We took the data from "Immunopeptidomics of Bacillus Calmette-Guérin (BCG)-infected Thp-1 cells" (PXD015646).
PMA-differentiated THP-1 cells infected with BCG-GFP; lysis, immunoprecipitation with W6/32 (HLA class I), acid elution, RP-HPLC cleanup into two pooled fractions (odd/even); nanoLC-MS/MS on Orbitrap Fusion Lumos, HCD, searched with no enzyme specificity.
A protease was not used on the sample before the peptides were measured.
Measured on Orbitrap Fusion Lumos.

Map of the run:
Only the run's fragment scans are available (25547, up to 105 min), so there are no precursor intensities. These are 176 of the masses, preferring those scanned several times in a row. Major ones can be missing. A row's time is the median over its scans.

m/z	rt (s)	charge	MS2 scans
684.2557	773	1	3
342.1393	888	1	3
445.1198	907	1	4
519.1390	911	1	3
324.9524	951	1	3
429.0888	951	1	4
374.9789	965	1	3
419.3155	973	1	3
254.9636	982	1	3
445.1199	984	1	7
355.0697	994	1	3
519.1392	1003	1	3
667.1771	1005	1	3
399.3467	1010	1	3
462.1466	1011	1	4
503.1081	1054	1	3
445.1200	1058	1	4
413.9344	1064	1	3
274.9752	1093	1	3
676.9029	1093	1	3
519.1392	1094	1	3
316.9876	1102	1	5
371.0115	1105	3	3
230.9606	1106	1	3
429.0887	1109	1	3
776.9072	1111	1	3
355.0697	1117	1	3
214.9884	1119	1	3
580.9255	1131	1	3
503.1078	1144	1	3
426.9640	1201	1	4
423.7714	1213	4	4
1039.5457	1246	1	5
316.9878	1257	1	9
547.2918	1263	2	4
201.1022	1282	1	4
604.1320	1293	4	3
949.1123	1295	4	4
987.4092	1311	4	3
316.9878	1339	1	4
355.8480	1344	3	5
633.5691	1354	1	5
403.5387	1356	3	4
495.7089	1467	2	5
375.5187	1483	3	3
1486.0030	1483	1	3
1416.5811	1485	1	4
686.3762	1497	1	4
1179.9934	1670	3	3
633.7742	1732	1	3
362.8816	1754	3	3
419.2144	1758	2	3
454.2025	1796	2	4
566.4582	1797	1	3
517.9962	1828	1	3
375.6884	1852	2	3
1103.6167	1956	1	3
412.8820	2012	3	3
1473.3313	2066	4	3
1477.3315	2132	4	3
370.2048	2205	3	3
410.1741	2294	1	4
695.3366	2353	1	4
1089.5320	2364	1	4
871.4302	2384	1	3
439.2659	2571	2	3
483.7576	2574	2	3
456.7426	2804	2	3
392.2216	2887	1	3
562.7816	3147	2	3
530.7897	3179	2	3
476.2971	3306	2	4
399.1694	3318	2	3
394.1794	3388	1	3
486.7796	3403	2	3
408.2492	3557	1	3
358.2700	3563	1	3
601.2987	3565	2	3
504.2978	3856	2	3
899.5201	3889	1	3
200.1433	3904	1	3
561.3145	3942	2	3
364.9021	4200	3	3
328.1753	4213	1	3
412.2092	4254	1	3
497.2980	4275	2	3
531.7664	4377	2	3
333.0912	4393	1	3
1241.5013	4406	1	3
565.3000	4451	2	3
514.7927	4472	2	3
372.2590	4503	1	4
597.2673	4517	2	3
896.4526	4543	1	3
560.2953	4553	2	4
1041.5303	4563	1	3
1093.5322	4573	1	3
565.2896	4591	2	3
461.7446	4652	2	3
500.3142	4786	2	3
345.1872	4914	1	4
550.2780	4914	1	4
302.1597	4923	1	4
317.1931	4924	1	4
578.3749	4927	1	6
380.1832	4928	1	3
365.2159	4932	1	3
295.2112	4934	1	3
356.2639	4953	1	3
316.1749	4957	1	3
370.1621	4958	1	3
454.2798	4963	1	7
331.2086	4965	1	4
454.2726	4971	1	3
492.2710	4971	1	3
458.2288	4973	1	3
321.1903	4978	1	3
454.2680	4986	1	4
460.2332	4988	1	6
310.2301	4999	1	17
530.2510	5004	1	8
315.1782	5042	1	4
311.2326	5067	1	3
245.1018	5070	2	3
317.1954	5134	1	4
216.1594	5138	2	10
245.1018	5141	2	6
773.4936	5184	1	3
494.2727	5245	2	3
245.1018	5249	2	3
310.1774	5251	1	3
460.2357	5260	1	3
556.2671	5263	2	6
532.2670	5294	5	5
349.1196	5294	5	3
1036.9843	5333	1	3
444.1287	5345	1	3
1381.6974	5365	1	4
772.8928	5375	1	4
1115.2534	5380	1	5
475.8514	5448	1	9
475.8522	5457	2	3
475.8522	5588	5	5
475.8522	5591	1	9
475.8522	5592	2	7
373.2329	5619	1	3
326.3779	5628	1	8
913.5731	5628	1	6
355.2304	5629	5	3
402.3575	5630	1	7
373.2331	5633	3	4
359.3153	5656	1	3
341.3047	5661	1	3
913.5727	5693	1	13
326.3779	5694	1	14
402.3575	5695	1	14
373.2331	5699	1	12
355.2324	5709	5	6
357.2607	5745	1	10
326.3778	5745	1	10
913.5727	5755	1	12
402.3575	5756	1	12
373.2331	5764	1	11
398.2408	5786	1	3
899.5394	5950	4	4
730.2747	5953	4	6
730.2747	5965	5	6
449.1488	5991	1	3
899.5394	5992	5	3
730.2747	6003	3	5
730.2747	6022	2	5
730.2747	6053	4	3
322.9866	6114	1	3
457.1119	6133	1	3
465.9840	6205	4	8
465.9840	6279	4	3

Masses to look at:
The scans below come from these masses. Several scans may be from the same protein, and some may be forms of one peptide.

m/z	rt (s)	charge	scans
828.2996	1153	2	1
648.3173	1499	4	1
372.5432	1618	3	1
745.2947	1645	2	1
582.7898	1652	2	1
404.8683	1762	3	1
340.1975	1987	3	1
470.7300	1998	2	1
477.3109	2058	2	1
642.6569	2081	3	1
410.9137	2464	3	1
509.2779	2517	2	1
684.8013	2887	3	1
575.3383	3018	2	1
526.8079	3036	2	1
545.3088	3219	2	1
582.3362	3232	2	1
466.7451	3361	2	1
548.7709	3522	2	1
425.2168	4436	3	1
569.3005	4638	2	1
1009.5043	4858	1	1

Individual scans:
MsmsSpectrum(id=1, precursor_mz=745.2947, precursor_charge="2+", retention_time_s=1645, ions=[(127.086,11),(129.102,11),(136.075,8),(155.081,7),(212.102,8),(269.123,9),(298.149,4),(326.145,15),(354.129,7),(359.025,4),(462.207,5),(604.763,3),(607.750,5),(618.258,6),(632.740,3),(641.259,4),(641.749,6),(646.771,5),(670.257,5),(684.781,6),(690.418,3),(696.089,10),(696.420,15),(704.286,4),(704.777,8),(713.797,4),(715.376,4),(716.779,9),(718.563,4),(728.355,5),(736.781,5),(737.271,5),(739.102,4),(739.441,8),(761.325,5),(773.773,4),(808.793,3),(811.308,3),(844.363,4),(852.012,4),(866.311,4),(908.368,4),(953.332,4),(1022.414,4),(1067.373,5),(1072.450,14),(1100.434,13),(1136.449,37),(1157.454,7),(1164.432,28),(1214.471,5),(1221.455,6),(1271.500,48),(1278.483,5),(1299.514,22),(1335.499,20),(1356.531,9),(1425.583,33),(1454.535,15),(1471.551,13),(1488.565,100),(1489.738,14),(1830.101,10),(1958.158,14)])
Putative peptide: GPGGGPGGSHM[+15.9949]GGNYGD - firm, 99%
From: RNA-binding protein FUS (FUS, P35637, Homo sapiens)
Fragment annotation:
354.129	y3
866.311	y8
953.332	y9
1067.373	y11
1164.432	y12
1221.455	y13
1278.483	y14
1335.499	y15
716.779	y16^2+
155.081	b2
212.102	b3
269.123	b4
326.145	b5
761.325	b10
908.368	b11
1022.414	b13
1136.449	b14
1299.514	b15
1356.531	b16
1100.434	y12-CH4SO
1157.454	y13-CH4SO
1214.471	y14-CH4SO
1271.500	y15-CH4SO
684.781	y16-CH4SO^2+
462.207	b7-H2O
844.363	b11-CH4SO
1072.450	b14-CH4SO
641.259	b15-H2O^2+
641.749	b15-NH3^2+
670.257	b16-NH3^2+
127.086	a2
298.149	a5
736.781	p-NH3^2+
136.075	imm. Y

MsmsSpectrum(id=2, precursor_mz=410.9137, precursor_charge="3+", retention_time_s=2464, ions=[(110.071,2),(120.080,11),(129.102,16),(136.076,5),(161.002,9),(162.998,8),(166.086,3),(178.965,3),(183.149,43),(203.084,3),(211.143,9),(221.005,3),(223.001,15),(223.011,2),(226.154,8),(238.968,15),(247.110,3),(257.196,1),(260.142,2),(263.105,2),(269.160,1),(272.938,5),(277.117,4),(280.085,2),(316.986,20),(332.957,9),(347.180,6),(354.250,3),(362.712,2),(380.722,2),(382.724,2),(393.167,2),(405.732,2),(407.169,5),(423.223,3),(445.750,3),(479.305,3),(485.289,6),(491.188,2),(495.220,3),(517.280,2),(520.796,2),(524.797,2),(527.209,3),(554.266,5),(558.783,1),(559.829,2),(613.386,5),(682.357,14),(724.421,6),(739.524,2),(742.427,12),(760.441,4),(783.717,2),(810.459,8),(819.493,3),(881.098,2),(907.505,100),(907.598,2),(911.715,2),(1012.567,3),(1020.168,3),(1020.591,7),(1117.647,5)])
Putative peptide: LPIPKKMKEF - firm, 99%
From: WD repeat and SOCS box-containing protein 2 (WSB2, Q9NYS7, Homo sapiens)
Fragment annotation:
166.086	y1
423.223	y3
554.266	y4
682.357	y5
810.459	y6
405.732	y6^2+
907.505	y7
1020.591	y8
1117.647	y9
211.143	b2
277.117	y2-H2O
445.750	y7-NH3^2+
183.149	a2
226.154	PK internal
257.196	KK internal
260.142	KM internal
354.250	PKK internal
485.289	PKKM internal
517.280	KMKE internal
613.386	PKKMK internal
742.427	PKKMKE internal
120.080	imm. F

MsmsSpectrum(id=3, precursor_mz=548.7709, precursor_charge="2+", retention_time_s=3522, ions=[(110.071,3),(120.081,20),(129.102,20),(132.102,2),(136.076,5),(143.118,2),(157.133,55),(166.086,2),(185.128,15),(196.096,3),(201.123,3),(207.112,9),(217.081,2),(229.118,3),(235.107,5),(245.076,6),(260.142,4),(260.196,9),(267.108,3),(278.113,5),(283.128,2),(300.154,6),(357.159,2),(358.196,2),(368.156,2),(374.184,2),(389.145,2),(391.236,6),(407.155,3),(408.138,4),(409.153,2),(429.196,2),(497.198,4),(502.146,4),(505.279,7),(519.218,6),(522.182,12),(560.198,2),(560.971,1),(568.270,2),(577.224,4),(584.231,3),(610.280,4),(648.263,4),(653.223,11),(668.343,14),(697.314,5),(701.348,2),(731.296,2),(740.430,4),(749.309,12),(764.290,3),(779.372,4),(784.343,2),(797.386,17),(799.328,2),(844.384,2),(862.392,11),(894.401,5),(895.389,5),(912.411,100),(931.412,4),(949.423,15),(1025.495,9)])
Putative peptide: ALDEYNMKI - firm, 99%
From: Probable ATP-dependent RNA helicase DDX60 (DDX60, Q8IY21, Homo sapiens)
Fragment annotation:
132.102	y1
260.196	y2
391.236	y3
505.279	y4
668.343	y5
797.386	y6
912.411	y7
1025.495	y8
185.128	b2
300.154	b3
429.196	b4
779.372	y6-H2O
894.401	y7-H2O
895.389	y7-NH3
157.133	a2
201.123	LD-CO internal
217.081	DE-CO internal
229.118	LD internal
245.076	DE internal
260.142	MK internal
278.113	YN internal
374.184	NMK internal
389.145	EYN-H2O internal
407.155	EYN internal
408.138	DEY internal
409.153	YNM internal
522.182	DEYN internal
136.076	imm. Y

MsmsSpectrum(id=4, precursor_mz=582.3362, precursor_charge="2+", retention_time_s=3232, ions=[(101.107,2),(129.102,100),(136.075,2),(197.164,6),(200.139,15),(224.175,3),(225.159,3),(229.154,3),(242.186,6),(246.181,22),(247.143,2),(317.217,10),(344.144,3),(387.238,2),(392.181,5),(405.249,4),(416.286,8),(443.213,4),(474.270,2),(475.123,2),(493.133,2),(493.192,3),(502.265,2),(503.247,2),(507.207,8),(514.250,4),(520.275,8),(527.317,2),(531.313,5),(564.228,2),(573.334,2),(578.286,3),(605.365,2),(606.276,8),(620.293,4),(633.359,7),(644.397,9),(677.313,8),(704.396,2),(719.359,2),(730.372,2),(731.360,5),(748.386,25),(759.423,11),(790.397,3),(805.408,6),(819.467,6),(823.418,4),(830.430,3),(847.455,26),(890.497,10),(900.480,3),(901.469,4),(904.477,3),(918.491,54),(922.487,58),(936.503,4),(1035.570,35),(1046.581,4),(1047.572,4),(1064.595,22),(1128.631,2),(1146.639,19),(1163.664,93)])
Putative peptide: KLYDIDVAKV - firm, 99%
From: Large ribosomal subunit protein uL23 (RPL23A, P62750, Homo sapiens)
Fragment annotation:
246.181	y2
317.217	y3
416.286	y4
531.313	y5
644.397	y6
759.423	y7
922.487	y8
1035.570	y9
242.186	b2
405.249	b3
520.275	b4
633.359	b5
748.386	b6
847.455	b7
918.491	b8
1046.581	b9
229.154	y2-NH3
904.477	y8-H2O
224.175	b2-H2O
225.159	b2-NH3
387.238	b3-H2O
502.265	b4-H2O
503.247	b4-NH3
730.372	b6-H2O
731.360	b6-NH3
830.430	b7-NH3
900.480	b8-H2O
901.469	b8-NH3
101.107	a1
605.365	a5
890.497	a8
573.334	p-H2O^2+
1163.664	p
200.139	AK internal
344.144	DID internal
392.181	LYD internal
443.213	DIDV internal
507.207	YDID internal
136.075	imm. Y

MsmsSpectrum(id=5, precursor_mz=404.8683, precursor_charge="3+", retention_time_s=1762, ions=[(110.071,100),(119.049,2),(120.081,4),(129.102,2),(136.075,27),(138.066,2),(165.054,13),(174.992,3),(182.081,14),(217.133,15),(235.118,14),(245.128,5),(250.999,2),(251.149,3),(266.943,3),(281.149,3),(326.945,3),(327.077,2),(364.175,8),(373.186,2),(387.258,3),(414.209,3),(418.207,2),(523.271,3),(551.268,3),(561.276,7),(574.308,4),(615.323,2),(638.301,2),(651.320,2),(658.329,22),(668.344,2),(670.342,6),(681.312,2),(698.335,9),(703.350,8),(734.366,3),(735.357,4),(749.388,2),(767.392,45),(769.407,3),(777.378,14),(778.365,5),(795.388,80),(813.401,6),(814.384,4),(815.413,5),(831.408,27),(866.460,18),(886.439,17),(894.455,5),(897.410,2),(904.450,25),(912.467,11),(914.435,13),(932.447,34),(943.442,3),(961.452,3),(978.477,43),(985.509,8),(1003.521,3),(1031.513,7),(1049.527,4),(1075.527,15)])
Putative peptide: HPFQERHVY - firm, 99%
From: Sarcolemmal membrane-associated protein (SLMAP, Q14BN4, Homo sapiens)
Fragment annotation:
182.081	y1
281.149	y2
418.207	y3
574.308	y4
703.350	y5
831.408	y6
978.477	y7
1075.527	y8
235.118	b2
795.388	b6
932.447	b7
1031.513	b8
813.401	y6-H2O
814.384	y6-NH3
961.452	y7-NH3
364.175	b3-H2O
777.378	b6-H2O
778.365	b6-NH3
914.435	b7-H2O
767.392	a6
904.450	a7
1003.521	a8
217.133	PF-CO internal
245.128	PF internal
373.186	PFQ internal
414.209	QER internal
551.268	QERH internal
561.276	FQER internal
658.329	PFQER internal
110.071	imm. H
120.081	imm. F
136.075	imm. Y

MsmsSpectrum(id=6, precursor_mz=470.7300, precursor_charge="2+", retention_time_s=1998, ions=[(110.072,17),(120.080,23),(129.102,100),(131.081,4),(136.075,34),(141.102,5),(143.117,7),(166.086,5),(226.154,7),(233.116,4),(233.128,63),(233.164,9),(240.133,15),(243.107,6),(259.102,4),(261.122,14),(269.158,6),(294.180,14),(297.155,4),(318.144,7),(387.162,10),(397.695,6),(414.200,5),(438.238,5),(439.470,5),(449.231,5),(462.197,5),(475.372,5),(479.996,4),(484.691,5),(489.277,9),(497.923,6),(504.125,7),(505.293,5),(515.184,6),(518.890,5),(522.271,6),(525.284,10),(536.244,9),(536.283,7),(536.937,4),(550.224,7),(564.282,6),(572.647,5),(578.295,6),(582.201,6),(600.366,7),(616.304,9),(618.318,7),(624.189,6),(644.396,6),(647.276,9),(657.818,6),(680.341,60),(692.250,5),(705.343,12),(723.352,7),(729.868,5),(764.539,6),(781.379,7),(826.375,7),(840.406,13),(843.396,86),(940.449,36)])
Putative peptide: PYGSGGQKF - good, 95%
From: Splicing factor, proline- and glutamine-rich (SFPQ, P23246, Homo sapiens)
Fragment annotation:
166.086	y1
294.180	y2
240.133	y4^2+
536.283	y5
680.341	y7
843.396	y8
261.122	b2
318.144	b3
462.197	b5
647.276	b7
826.375	y8-NH3
387.162	b4-H2O
233.128	a2
940.449	p
243.107	GGQ internal
259.102	GSGG internal
120.080	imm. F
136.075	imm. Y

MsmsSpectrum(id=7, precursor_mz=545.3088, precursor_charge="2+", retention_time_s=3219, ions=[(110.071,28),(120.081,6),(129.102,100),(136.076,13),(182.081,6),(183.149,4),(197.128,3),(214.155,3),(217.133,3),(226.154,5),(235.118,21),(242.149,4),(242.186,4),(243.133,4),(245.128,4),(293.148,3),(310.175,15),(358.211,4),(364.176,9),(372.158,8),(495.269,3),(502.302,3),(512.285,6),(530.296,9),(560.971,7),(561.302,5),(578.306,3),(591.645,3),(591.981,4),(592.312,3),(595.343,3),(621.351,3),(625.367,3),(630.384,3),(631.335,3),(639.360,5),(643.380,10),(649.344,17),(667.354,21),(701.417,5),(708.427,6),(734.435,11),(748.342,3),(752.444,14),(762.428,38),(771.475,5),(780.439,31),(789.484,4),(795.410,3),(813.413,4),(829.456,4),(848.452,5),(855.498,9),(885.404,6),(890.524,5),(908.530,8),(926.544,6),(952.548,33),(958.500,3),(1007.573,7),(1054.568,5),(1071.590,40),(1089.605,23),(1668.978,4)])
Putative peptide: HPFLTALKY - firm, 99%
From: RAC-beta serine/threonine-protein kinase (AKT2, P31751, Homo sapiens) (or a close relative)
Fragment annotation:
182.081	y1
310.175	y2
595.343	y5
708.427	y6
855.498	y7
952.548	y8
235.118	b2
495.269	b4
667.354	b6
780.439	b7
908.530	b8
293.148	y2-NH3
364.176	b3-H2O
578.306	b5-H2O
649.344	b6-H2O
762.428	b7-H2O
890.524	b8-H2O
639.360	a6
752.444	a7
1089.605	p
217.133	PF-CO internal
242.186	LK internal
245.128	PF internal
358.211	PFL internal
530.296	PFLTA internal
643.380	PFLTAL internal
110.071	imm. H
120.081	imm. F
136.076	imm. Y

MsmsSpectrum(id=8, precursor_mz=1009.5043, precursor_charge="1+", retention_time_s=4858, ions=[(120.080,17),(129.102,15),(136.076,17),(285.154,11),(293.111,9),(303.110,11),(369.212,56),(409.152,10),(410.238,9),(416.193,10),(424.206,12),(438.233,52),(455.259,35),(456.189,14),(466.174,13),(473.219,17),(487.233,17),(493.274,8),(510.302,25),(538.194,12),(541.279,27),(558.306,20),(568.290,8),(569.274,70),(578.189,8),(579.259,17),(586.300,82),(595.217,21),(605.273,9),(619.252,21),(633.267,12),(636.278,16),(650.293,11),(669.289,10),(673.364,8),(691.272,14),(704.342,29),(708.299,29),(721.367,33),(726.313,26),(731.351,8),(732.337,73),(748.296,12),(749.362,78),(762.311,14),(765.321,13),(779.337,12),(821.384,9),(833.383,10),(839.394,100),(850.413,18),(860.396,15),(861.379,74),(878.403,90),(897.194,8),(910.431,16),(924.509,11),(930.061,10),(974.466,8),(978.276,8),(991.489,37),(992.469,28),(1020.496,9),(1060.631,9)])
Putative peptide: VALGNMYEL - firm, 99%
From: Poly [ADP-ribose] polymerase 1 (PARP1, P09874, Homo sapiens)
Fragment annotation:
424.206	y3
669.289	y5
726.313	y6
839.394	y7
910.431	y8
455.259	b5
586.300	b6
749.362	b7
878.403	b8
708.299	y6-H2O
821.384	y7-H2O
438.233	b5-NH3
568.290	b6-H2O
569.274	b6-NH3
731.351	b7-H2O
732.337	b7-NH3
860.396	b8-H2O
861.379	b8-NH3
558.306	a6
721.367	a7
850.413	a8
991.489	p-H2O
992.469	p-NH3
285.154	LGN internal
293.111	YE internal
303.110	GNM internal
409.152	NMY internal
416.193	LGNM internal
466.174	GNMY internal
538.194	NMYE internal
136.076	imm. Y

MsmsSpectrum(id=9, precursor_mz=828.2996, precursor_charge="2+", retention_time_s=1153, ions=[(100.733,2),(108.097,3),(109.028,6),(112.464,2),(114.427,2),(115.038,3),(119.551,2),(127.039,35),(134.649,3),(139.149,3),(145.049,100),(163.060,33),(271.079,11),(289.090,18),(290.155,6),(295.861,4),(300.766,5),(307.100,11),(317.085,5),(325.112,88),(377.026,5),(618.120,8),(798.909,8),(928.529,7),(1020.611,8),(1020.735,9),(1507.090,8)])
Putative peptide: no peptide assigned

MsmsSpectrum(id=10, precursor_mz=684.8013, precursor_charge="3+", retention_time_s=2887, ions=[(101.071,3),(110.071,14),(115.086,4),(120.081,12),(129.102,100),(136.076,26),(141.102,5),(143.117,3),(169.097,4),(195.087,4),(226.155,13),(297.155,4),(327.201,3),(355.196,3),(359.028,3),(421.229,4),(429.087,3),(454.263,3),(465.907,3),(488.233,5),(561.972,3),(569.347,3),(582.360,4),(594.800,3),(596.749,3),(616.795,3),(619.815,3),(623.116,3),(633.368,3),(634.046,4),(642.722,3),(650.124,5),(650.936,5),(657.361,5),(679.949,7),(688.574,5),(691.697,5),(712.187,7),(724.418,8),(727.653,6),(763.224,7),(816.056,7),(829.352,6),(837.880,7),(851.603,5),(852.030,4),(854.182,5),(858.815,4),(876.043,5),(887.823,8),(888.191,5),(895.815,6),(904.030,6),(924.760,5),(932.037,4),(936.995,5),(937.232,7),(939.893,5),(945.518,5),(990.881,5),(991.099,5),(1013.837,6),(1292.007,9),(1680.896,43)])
Putative peptide: no peptide assigned

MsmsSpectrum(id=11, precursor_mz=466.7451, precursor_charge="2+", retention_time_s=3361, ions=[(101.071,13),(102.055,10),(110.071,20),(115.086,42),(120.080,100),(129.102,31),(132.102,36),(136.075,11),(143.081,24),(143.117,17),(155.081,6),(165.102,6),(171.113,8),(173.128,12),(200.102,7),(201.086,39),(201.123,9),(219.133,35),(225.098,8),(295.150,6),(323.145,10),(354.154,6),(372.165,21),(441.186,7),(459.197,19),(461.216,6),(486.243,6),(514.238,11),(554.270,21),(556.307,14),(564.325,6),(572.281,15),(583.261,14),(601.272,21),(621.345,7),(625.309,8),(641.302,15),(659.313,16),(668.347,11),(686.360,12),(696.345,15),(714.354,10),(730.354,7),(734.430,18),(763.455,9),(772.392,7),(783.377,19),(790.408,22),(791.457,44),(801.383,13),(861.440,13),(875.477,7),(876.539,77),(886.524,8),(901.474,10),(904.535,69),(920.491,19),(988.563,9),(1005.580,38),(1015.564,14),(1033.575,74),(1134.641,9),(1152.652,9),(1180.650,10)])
Putative peptide: AASFHSLSL - firm, 99%
From: Prenylcysteine oxidase 1-like (PCYOX1L, Q8NBM8, Homo sapiens)
Fragment annotation:
132.102	y1
219.133	y2
556.307	y5
790.408	y7
861.440	y8
143.081	b2
514.238	b5
601.272	b6
714.354	b7
801.383	b8
201.123	y2-H2O
772.392	y7-H2O
583.261	b6-H2O
696.345	b7-H2O
783.377	b8-H2O
115.086	a2
486.243	a5
686.360	a7
354.154	SFH-H2O internal
372.165	SFH internal
459.197	SFHS internal
110.071	imm. H
120.080	imm. F

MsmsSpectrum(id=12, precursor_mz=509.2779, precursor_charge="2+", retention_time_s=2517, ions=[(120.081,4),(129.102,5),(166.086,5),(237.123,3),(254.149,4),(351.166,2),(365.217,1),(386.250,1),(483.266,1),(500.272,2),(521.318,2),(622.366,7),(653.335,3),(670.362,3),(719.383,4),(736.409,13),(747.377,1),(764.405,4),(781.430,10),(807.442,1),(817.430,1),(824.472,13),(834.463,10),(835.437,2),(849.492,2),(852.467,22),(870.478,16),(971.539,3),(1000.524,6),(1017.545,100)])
Putative peptide: [-17.0265]-QGINTRKAF - firm, 99%
From: Actin-binding protein WASF2 (WASF2, Q9Y6W5, Homo sapiens)
Fragment annotation:
166.086	y1
237.123	y2
365.217	y3
521.318	y4
622.366	y5
736.409	y6
849.492	y7
653.335	b6
781.430	b7
852.467	b8
719.383	y6-NH3
764.405	b7-NH3
834.463	b8-H2O
835.437	b8-NH3
254.149	a3
824.472	a8
500.272	p-H2O^2+
1017.545	p
386.250	TRK internal
120.081	imm. F

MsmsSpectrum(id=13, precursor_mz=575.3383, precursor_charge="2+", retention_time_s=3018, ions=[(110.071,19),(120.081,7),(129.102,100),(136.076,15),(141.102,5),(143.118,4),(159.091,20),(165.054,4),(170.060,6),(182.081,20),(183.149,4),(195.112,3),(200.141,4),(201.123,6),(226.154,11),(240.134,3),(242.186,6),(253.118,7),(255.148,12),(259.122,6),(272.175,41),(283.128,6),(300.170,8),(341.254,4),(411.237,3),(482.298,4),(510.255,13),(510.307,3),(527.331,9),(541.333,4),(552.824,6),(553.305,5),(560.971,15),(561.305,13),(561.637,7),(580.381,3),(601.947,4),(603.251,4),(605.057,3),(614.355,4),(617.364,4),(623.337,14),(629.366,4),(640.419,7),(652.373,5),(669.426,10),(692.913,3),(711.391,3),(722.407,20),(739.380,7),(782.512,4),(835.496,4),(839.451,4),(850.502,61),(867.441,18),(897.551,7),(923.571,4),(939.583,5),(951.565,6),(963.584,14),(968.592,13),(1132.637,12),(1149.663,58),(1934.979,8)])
Putative peptide: WLKVIKEAY - firm, 99%
From: Actin filament-associated protein 1 (AFAP1, Q8N556, Homo sapiens)
Fragment annotation:
182.081	y1
253.118	y2
510.255	y4
623.337	y5
722.407	y6
850.502	y7
963.584	y8
482.298	y8^2+
300.170	b2
527.331	b4
640.419	b5
897.551	b7
968.592	b8
411.237	b3-NH3
510.307	b4-NH3
951.565	b8-NH3
272.175	a2
1149.663	p
341.254	LKV internal
136.076	imm. Y
159.091	imm. W

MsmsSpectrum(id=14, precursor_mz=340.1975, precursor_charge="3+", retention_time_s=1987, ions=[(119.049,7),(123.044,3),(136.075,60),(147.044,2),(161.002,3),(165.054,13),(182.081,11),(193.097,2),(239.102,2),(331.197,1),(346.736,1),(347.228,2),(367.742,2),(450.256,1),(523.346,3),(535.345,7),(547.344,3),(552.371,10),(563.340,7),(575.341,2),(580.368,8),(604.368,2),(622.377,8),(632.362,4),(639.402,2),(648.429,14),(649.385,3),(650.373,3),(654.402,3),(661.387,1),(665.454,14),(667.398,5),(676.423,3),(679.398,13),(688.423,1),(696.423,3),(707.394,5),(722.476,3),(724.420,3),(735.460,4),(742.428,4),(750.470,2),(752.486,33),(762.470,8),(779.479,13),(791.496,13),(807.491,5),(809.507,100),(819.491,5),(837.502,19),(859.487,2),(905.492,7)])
Putative peptide: LPRRGLSGY - firm, 99%
From: NADH dehydrogenase [ubiquinone] 1 alpha subcomplex subunit 13 (NDUFA13, Q9P0J0, Homo sapiens)
Fragment annotation:
182.081	y1
239.102	y2
905.492	y8
523.346	b4
580.368	b5
347.228	b6^2+
837.502	b8
563.340	b5-NH3
676.423	b6-NH3
762.470	b7-H2O
819.491	b8-H2O
552.371	a5
809.507	a8
667.398	PRRGLS internal
136.075	imm. Y

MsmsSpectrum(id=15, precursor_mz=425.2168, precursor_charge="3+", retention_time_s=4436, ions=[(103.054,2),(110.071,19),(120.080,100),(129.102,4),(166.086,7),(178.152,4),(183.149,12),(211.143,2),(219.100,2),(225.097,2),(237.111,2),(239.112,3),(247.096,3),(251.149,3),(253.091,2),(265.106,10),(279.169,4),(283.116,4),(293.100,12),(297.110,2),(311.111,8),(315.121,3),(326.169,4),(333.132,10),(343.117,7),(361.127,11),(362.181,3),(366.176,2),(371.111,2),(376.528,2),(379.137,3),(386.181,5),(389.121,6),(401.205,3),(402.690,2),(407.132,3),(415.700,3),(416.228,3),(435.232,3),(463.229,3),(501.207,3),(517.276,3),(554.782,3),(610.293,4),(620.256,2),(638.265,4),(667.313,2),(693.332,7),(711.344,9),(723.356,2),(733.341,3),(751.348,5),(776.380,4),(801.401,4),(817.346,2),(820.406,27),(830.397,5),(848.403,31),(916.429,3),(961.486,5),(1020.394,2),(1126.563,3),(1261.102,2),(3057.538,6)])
Putative peptide: FPIDHFTHIF - firm, 99%
From: Helicase MOV-10 (MOV10, Q9HCE1, Homo sapiens)
Fragment annotation:
166.086	y1
279.169	y2
416.228	y3
517.276	y4
801.401	y6
401.205	y6^2+
916.429	y7
1126.563	y9
610.293	b5
554.782	b9^2+
326.169	PID internal
366.176	IDH internal
386.181	HFT internal
463.229	PIDH internal
501.207	DHFT internal
711.344	PIDHFT internal
110.071	imm. H
120.080	imm. F

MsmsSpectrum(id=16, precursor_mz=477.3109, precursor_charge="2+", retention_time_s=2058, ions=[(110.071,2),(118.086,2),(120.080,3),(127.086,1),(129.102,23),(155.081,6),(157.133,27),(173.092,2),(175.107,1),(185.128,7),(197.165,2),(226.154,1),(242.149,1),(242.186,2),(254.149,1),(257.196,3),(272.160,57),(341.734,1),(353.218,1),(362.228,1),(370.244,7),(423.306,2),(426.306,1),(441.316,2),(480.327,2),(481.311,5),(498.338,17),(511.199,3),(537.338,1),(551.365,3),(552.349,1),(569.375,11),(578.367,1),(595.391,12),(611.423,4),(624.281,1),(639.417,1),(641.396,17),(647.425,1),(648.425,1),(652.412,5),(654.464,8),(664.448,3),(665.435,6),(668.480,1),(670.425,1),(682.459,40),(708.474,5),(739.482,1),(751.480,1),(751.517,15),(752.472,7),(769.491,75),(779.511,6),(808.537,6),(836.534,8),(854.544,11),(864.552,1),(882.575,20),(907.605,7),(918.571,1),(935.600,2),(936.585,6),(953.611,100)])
Putative peptide: ALKKQLPGV - firm, 99%
From: Poly [ADP-ribose] polymerase 1 (PARP1, P09874, Homo sapiens)
Fragment annotation:
118.086	y1
175.107	y2
272.160	y3
641.396	y6
769.491	y7
882.575	y8
185.128	b2
441.316	b4
569.375	b5
682.459	b6
341.734	b6^2+
779.511	b7
836.534	b8
254.149	y3-H2O
423.306	b4-H2O
551.365	b5-H2O
552.349	b5-NH3
664.448	b6-H2O
665.435	b6-NH3
157.133	a2
654.464	a6
751.517	a7
808.537	a8
953.611	p
127.086	PG-CO internal
155.081	PG internal
242.149	QL internal
242.186	LK internal
257.196	KK internal
370.244	KQL internal
498.338	LKKQ internal

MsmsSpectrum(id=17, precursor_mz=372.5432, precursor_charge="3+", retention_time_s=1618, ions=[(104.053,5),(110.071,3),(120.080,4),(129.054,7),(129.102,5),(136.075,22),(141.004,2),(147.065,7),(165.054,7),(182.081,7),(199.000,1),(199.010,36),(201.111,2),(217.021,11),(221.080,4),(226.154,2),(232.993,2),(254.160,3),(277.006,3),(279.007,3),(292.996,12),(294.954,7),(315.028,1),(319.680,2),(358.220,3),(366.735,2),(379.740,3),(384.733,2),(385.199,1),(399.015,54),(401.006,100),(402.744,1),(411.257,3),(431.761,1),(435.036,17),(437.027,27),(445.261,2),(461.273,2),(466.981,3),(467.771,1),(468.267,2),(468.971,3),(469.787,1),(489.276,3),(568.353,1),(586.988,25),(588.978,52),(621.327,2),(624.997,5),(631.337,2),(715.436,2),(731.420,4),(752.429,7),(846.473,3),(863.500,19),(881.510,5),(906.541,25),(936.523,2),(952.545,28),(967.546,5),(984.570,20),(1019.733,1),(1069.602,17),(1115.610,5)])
Putative peptide: MPRPRPKAY - firm, 99%
From: Claudin-23 (CLDN23, Q96B33, Homo sapiens)
Fragment annotation:
182.081	y1
731.420	y6
984.570	y8
385.199	b3
319.680	b5^2+
863.500	b7
467.771	b8^2+
967.546	y8-NH3
621.327	b5-NH3
846.473	b7-NH3
1115.610	p
104.053	imm. M
136.075	imm. Y

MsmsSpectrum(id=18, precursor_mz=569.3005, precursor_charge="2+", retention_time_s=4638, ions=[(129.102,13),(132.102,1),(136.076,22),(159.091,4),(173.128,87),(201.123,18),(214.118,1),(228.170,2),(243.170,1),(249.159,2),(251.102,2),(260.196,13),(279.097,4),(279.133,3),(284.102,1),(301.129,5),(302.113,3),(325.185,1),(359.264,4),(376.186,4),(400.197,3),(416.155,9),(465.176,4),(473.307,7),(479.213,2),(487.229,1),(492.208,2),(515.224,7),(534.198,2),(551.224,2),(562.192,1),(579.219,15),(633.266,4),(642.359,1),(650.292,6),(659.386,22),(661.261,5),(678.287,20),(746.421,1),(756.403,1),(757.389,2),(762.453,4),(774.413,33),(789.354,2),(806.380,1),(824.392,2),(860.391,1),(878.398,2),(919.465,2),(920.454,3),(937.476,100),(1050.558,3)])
Putative peptide: SLYDWNVKL - firm, 99%
From: Ubiquitin-conjugating enzyme E2 Q1 (UBE2Q1, Q7Z7E8, Homo sapiens)
Fragment annotation:
132.102	y1
260.196	y2
359.264	y3
473.307	y4
659.386	y5
774.413	y6
937.476	y7
1050.558	y8
201.123	b2
479.213	b4
878.398	b7
243.170	y2-NH3
642.359	y5-NH3
756.403	y6-H2O
757.389	y6-NH3
919.465	y7-H2O
920.454	y7-NH3
860.391	b7-H2O
173.128	a2
214.118	NV internal
228.170	VK internal
251.102	YD-CO internal
279.097	YD internal
301.129	WN internal
302.113	DW internal
400.197	WNV internal
416.155	DWN internal
465.176	YDW internal
515.224	DWNV internal
579.219	YDWN internal
136.076	imm. Y
159.091	imm. W

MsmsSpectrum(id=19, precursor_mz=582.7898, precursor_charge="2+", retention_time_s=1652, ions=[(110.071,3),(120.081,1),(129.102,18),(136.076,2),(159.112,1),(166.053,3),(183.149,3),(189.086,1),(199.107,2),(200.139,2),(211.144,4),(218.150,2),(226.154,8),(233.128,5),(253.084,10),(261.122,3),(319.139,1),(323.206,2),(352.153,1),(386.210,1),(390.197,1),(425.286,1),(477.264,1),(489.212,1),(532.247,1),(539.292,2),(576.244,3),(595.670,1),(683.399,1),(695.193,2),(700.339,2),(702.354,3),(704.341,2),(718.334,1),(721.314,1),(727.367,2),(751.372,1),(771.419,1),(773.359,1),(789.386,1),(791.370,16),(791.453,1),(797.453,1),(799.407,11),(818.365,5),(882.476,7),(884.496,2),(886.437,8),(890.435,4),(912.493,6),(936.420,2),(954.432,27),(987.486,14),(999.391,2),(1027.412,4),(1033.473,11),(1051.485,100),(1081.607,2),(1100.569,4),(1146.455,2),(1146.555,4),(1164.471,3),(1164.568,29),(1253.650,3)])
Putative peptide: IPYSKSHVSM[+15.9949] - firm, 99%
From: Erythroid differentiation-related factor 1 (EDRF1, Q3B7T1, Homo sapiens)
Fragment annotation:
166.053	y1
253.084	y2
352.153	y3
489.212	y4
576.244	y5
704.341	y6
791.370	y7
954.432	y8
1051.485	y9
211.144	b2
912.493	b8
189.086	y2-CH4SO
773.359	y7-H2O
890.435	y8-CH4SO
936.420	y8-H2O
987.486	y9-CH4SO
1033.473	y9-H2O
183.149	a2
884.496	a8
1164.568	p
233.128	PY-CO internal
261.122	PY internal
700.339	PYSKSH internal
110.071	imm. H
136.076	imm. Y

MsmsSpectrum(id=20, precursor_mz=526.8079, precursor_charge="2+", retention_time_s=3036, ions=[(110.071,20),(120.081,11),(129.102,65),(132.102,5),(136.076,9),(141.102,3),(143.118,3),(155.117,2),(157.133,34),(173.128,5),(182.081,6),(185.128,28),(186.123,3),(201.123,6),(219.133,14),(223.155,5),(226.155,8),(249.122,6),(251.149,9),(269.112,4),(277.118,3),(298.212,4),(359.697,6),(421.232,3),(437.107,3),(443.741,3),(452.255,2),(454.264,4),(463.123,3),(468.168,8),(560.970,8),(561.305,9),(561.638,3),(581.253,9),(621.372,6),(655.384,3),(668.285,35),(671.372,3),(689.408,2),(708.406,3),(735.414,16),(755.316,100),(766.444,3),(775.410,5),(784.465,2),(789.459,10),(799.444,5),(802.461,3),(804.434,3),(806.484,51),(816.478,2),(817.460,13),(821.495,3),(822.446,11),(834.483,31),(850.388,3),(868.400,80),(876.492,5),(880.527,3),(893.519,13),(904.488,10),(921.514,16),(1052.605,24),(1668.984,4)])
Putative peptide: HLKLENVSL - firm, 98%
From: Golgin subfamily A member 3 (GOLGA3, Q08378, Homo sapiens)
Fragment annotation:
132.102	y1
219.133	y2
802.461	y7
251.149	b2
621.372	b5
735.414	b6
834.483	b7
921.514	b8
201.123	y2-H2O
359.697	b6-NH3^2+
816.478	b7-H2O
817.460	b7-NH3
904.488	b8-NH3
452.255	b8-H2O^2+
223.155	a2
806.484	a7
893.519	a8
1052.605	p
110.071	imm. H

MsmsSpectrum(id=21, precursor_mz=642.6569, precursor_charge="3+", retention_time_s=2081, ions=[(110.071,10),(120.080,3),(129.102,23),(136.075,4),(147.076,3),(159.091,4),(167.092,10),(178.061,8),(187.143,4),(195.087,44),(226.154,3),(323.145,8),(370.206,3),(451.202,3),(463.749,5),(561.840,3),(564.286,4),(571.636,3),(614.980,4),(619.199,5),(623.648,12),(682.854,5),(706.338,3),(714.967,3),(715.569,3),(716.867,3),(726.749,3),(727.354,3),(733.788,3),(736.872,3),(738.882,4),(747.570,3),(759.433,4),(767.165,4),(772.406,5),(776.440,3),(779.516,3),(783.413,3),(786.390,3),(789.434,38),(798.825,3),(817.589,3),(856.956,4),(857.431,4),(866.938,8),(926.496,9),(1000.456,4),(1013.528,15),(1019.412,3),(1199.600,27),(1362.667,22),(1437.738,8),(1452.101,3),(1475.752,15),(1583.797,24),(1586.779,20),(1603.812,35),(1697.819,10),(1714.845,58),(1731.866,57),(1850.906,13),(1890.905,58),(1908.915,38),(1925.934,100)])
Putative peptide: GHQQLYWSHPRKFGQG - firm, 99%
From: Small ribosomal subunit protein uS14 (RPS29, P62273, Homo sapiens)
Fragment annotation:
789.434	y7
926.496	y8
463.749	y8^2+
1013.528	y9
1199.600	y10
1362.667	y11
1475.752	y12
1603.812	y13
1731.866	y14
623.648	y15^3+
195.087	b2
323.145	b3
451.202	b4
564.286	b5
727.354	b6
1000.456	b8
1850.906	b15
772.406	y7-NH3
1586.779	y13-NH3
1714.845	y14-NH3
857.431	y14-H2O^2+
167.092	a2
1925.934	p
370.206	QQL internal
110.071	imm. H
120.080	imm. F
136.075	imm. Y
159.091	imm. W

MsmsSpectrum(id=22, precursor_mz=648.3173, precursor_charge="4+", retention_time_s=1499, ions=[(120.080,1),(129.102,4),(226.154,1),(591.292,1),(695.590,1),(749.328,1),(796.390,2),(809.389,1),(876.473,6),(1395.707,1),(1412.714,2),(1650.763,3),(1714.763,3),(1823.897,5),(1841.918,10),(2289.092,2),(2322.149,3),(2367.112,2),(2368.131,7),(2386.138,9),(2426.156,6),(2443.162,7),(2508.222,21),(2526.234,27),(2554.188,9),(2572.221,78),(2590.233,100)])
Putative peptide: FGPGKM[+15.9949]DSRGEHRQDRRERPY - good, 90%
From: RNA-binding protein FUS (FUS, P35637, Homo sapiens)
Fragment annotation:
876.473	y6
1412.714	y10
1841.918	y14
2289.092	y18
2386.138	y19
2443.162	y20
749.328	b7
1714.763	b15
1395.707	y10-NH3
1823.897	y14-H2O
2322.149	y19-CH4SO
2368.131	y19-H2O
2426.156	y20-NH3
1650.763	b15-CH4SO
2590.233	p
120.080	imm. F

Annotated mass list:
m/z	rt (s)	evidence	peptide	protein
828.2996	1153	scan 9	unlabelled	-
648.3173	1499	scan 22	FGPGKM[+15.9949]DSRGEHRQDRRERPY	FUS
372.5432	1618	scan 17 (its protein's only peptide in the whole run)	MPRPRPKAY	CLDN23 (rests on one peptide)
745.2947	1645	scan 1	GPGGGPGGSHM[+15.9949]GGNYGD	FUS
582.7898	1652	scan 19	IPYSKSHVSM[+15.9949]	EDRF1
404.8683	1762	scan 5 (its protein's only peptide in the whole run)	HPFQERHVY	SLMAP (rests on one peptide)
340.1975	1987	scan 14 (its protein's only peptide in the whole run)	LPRRGLSGY	NDUFA13 (rests on one peptide)
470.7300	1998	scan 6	PYGSGGQKF	SFPQ
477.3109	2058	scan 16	ALKKQLPGV	PARP1
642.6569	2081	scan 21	GHQQLYWSHPRKFGQG	RPS29
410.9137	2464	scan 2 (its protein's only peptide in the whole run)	LPIPKKMKEF	WSB2 (rests on one peptide)
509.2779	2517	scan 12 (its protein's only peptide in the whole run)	[-17.0265]-QGINTRKAF	WASF2 (rests on one peptide)
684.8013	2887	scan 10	unlabelled	-
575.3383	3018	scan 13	WLKVIKEAY	AFAP1
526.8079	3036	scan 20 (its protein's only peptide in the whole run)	HLKLENVSL	GOLGA3 (rests on one peptide)
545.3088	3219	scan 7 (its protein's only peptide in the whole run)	HPFLTALKY	AKT2 (or a close relative) (rests on one peptide)
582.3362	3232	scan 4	KLYDIDVAKV	RPL23A
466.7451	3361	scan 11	AASFHSLSL	PCYOX1L
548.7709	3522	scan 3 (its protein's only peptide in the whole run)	ALDEYNMKI	DDX60 (rests on one peptide)
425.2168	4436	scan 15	FPIDHFTHIF	MOV10
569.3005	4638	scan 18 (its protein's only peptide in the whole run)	SLYDWNVKL	UBE2Q1 (rests on one peptide)
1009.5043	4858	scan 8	VALGNMYEL	PARP1

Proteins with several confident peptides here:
- Scans 1 and 22: 2 peptides of RNA-binding protein FUS (FUS, P35637, Homo sapiens). These scans cover residues 454-470 and 506-526 of its 526 residues.
- Scans 8 and 16: 2 peptides of Poly [ADP-ribose] polymerase 1 (PARP1, P09874, Homo sapiens). These scans cover residues 194-202 and 924-932 of its 1014 residues.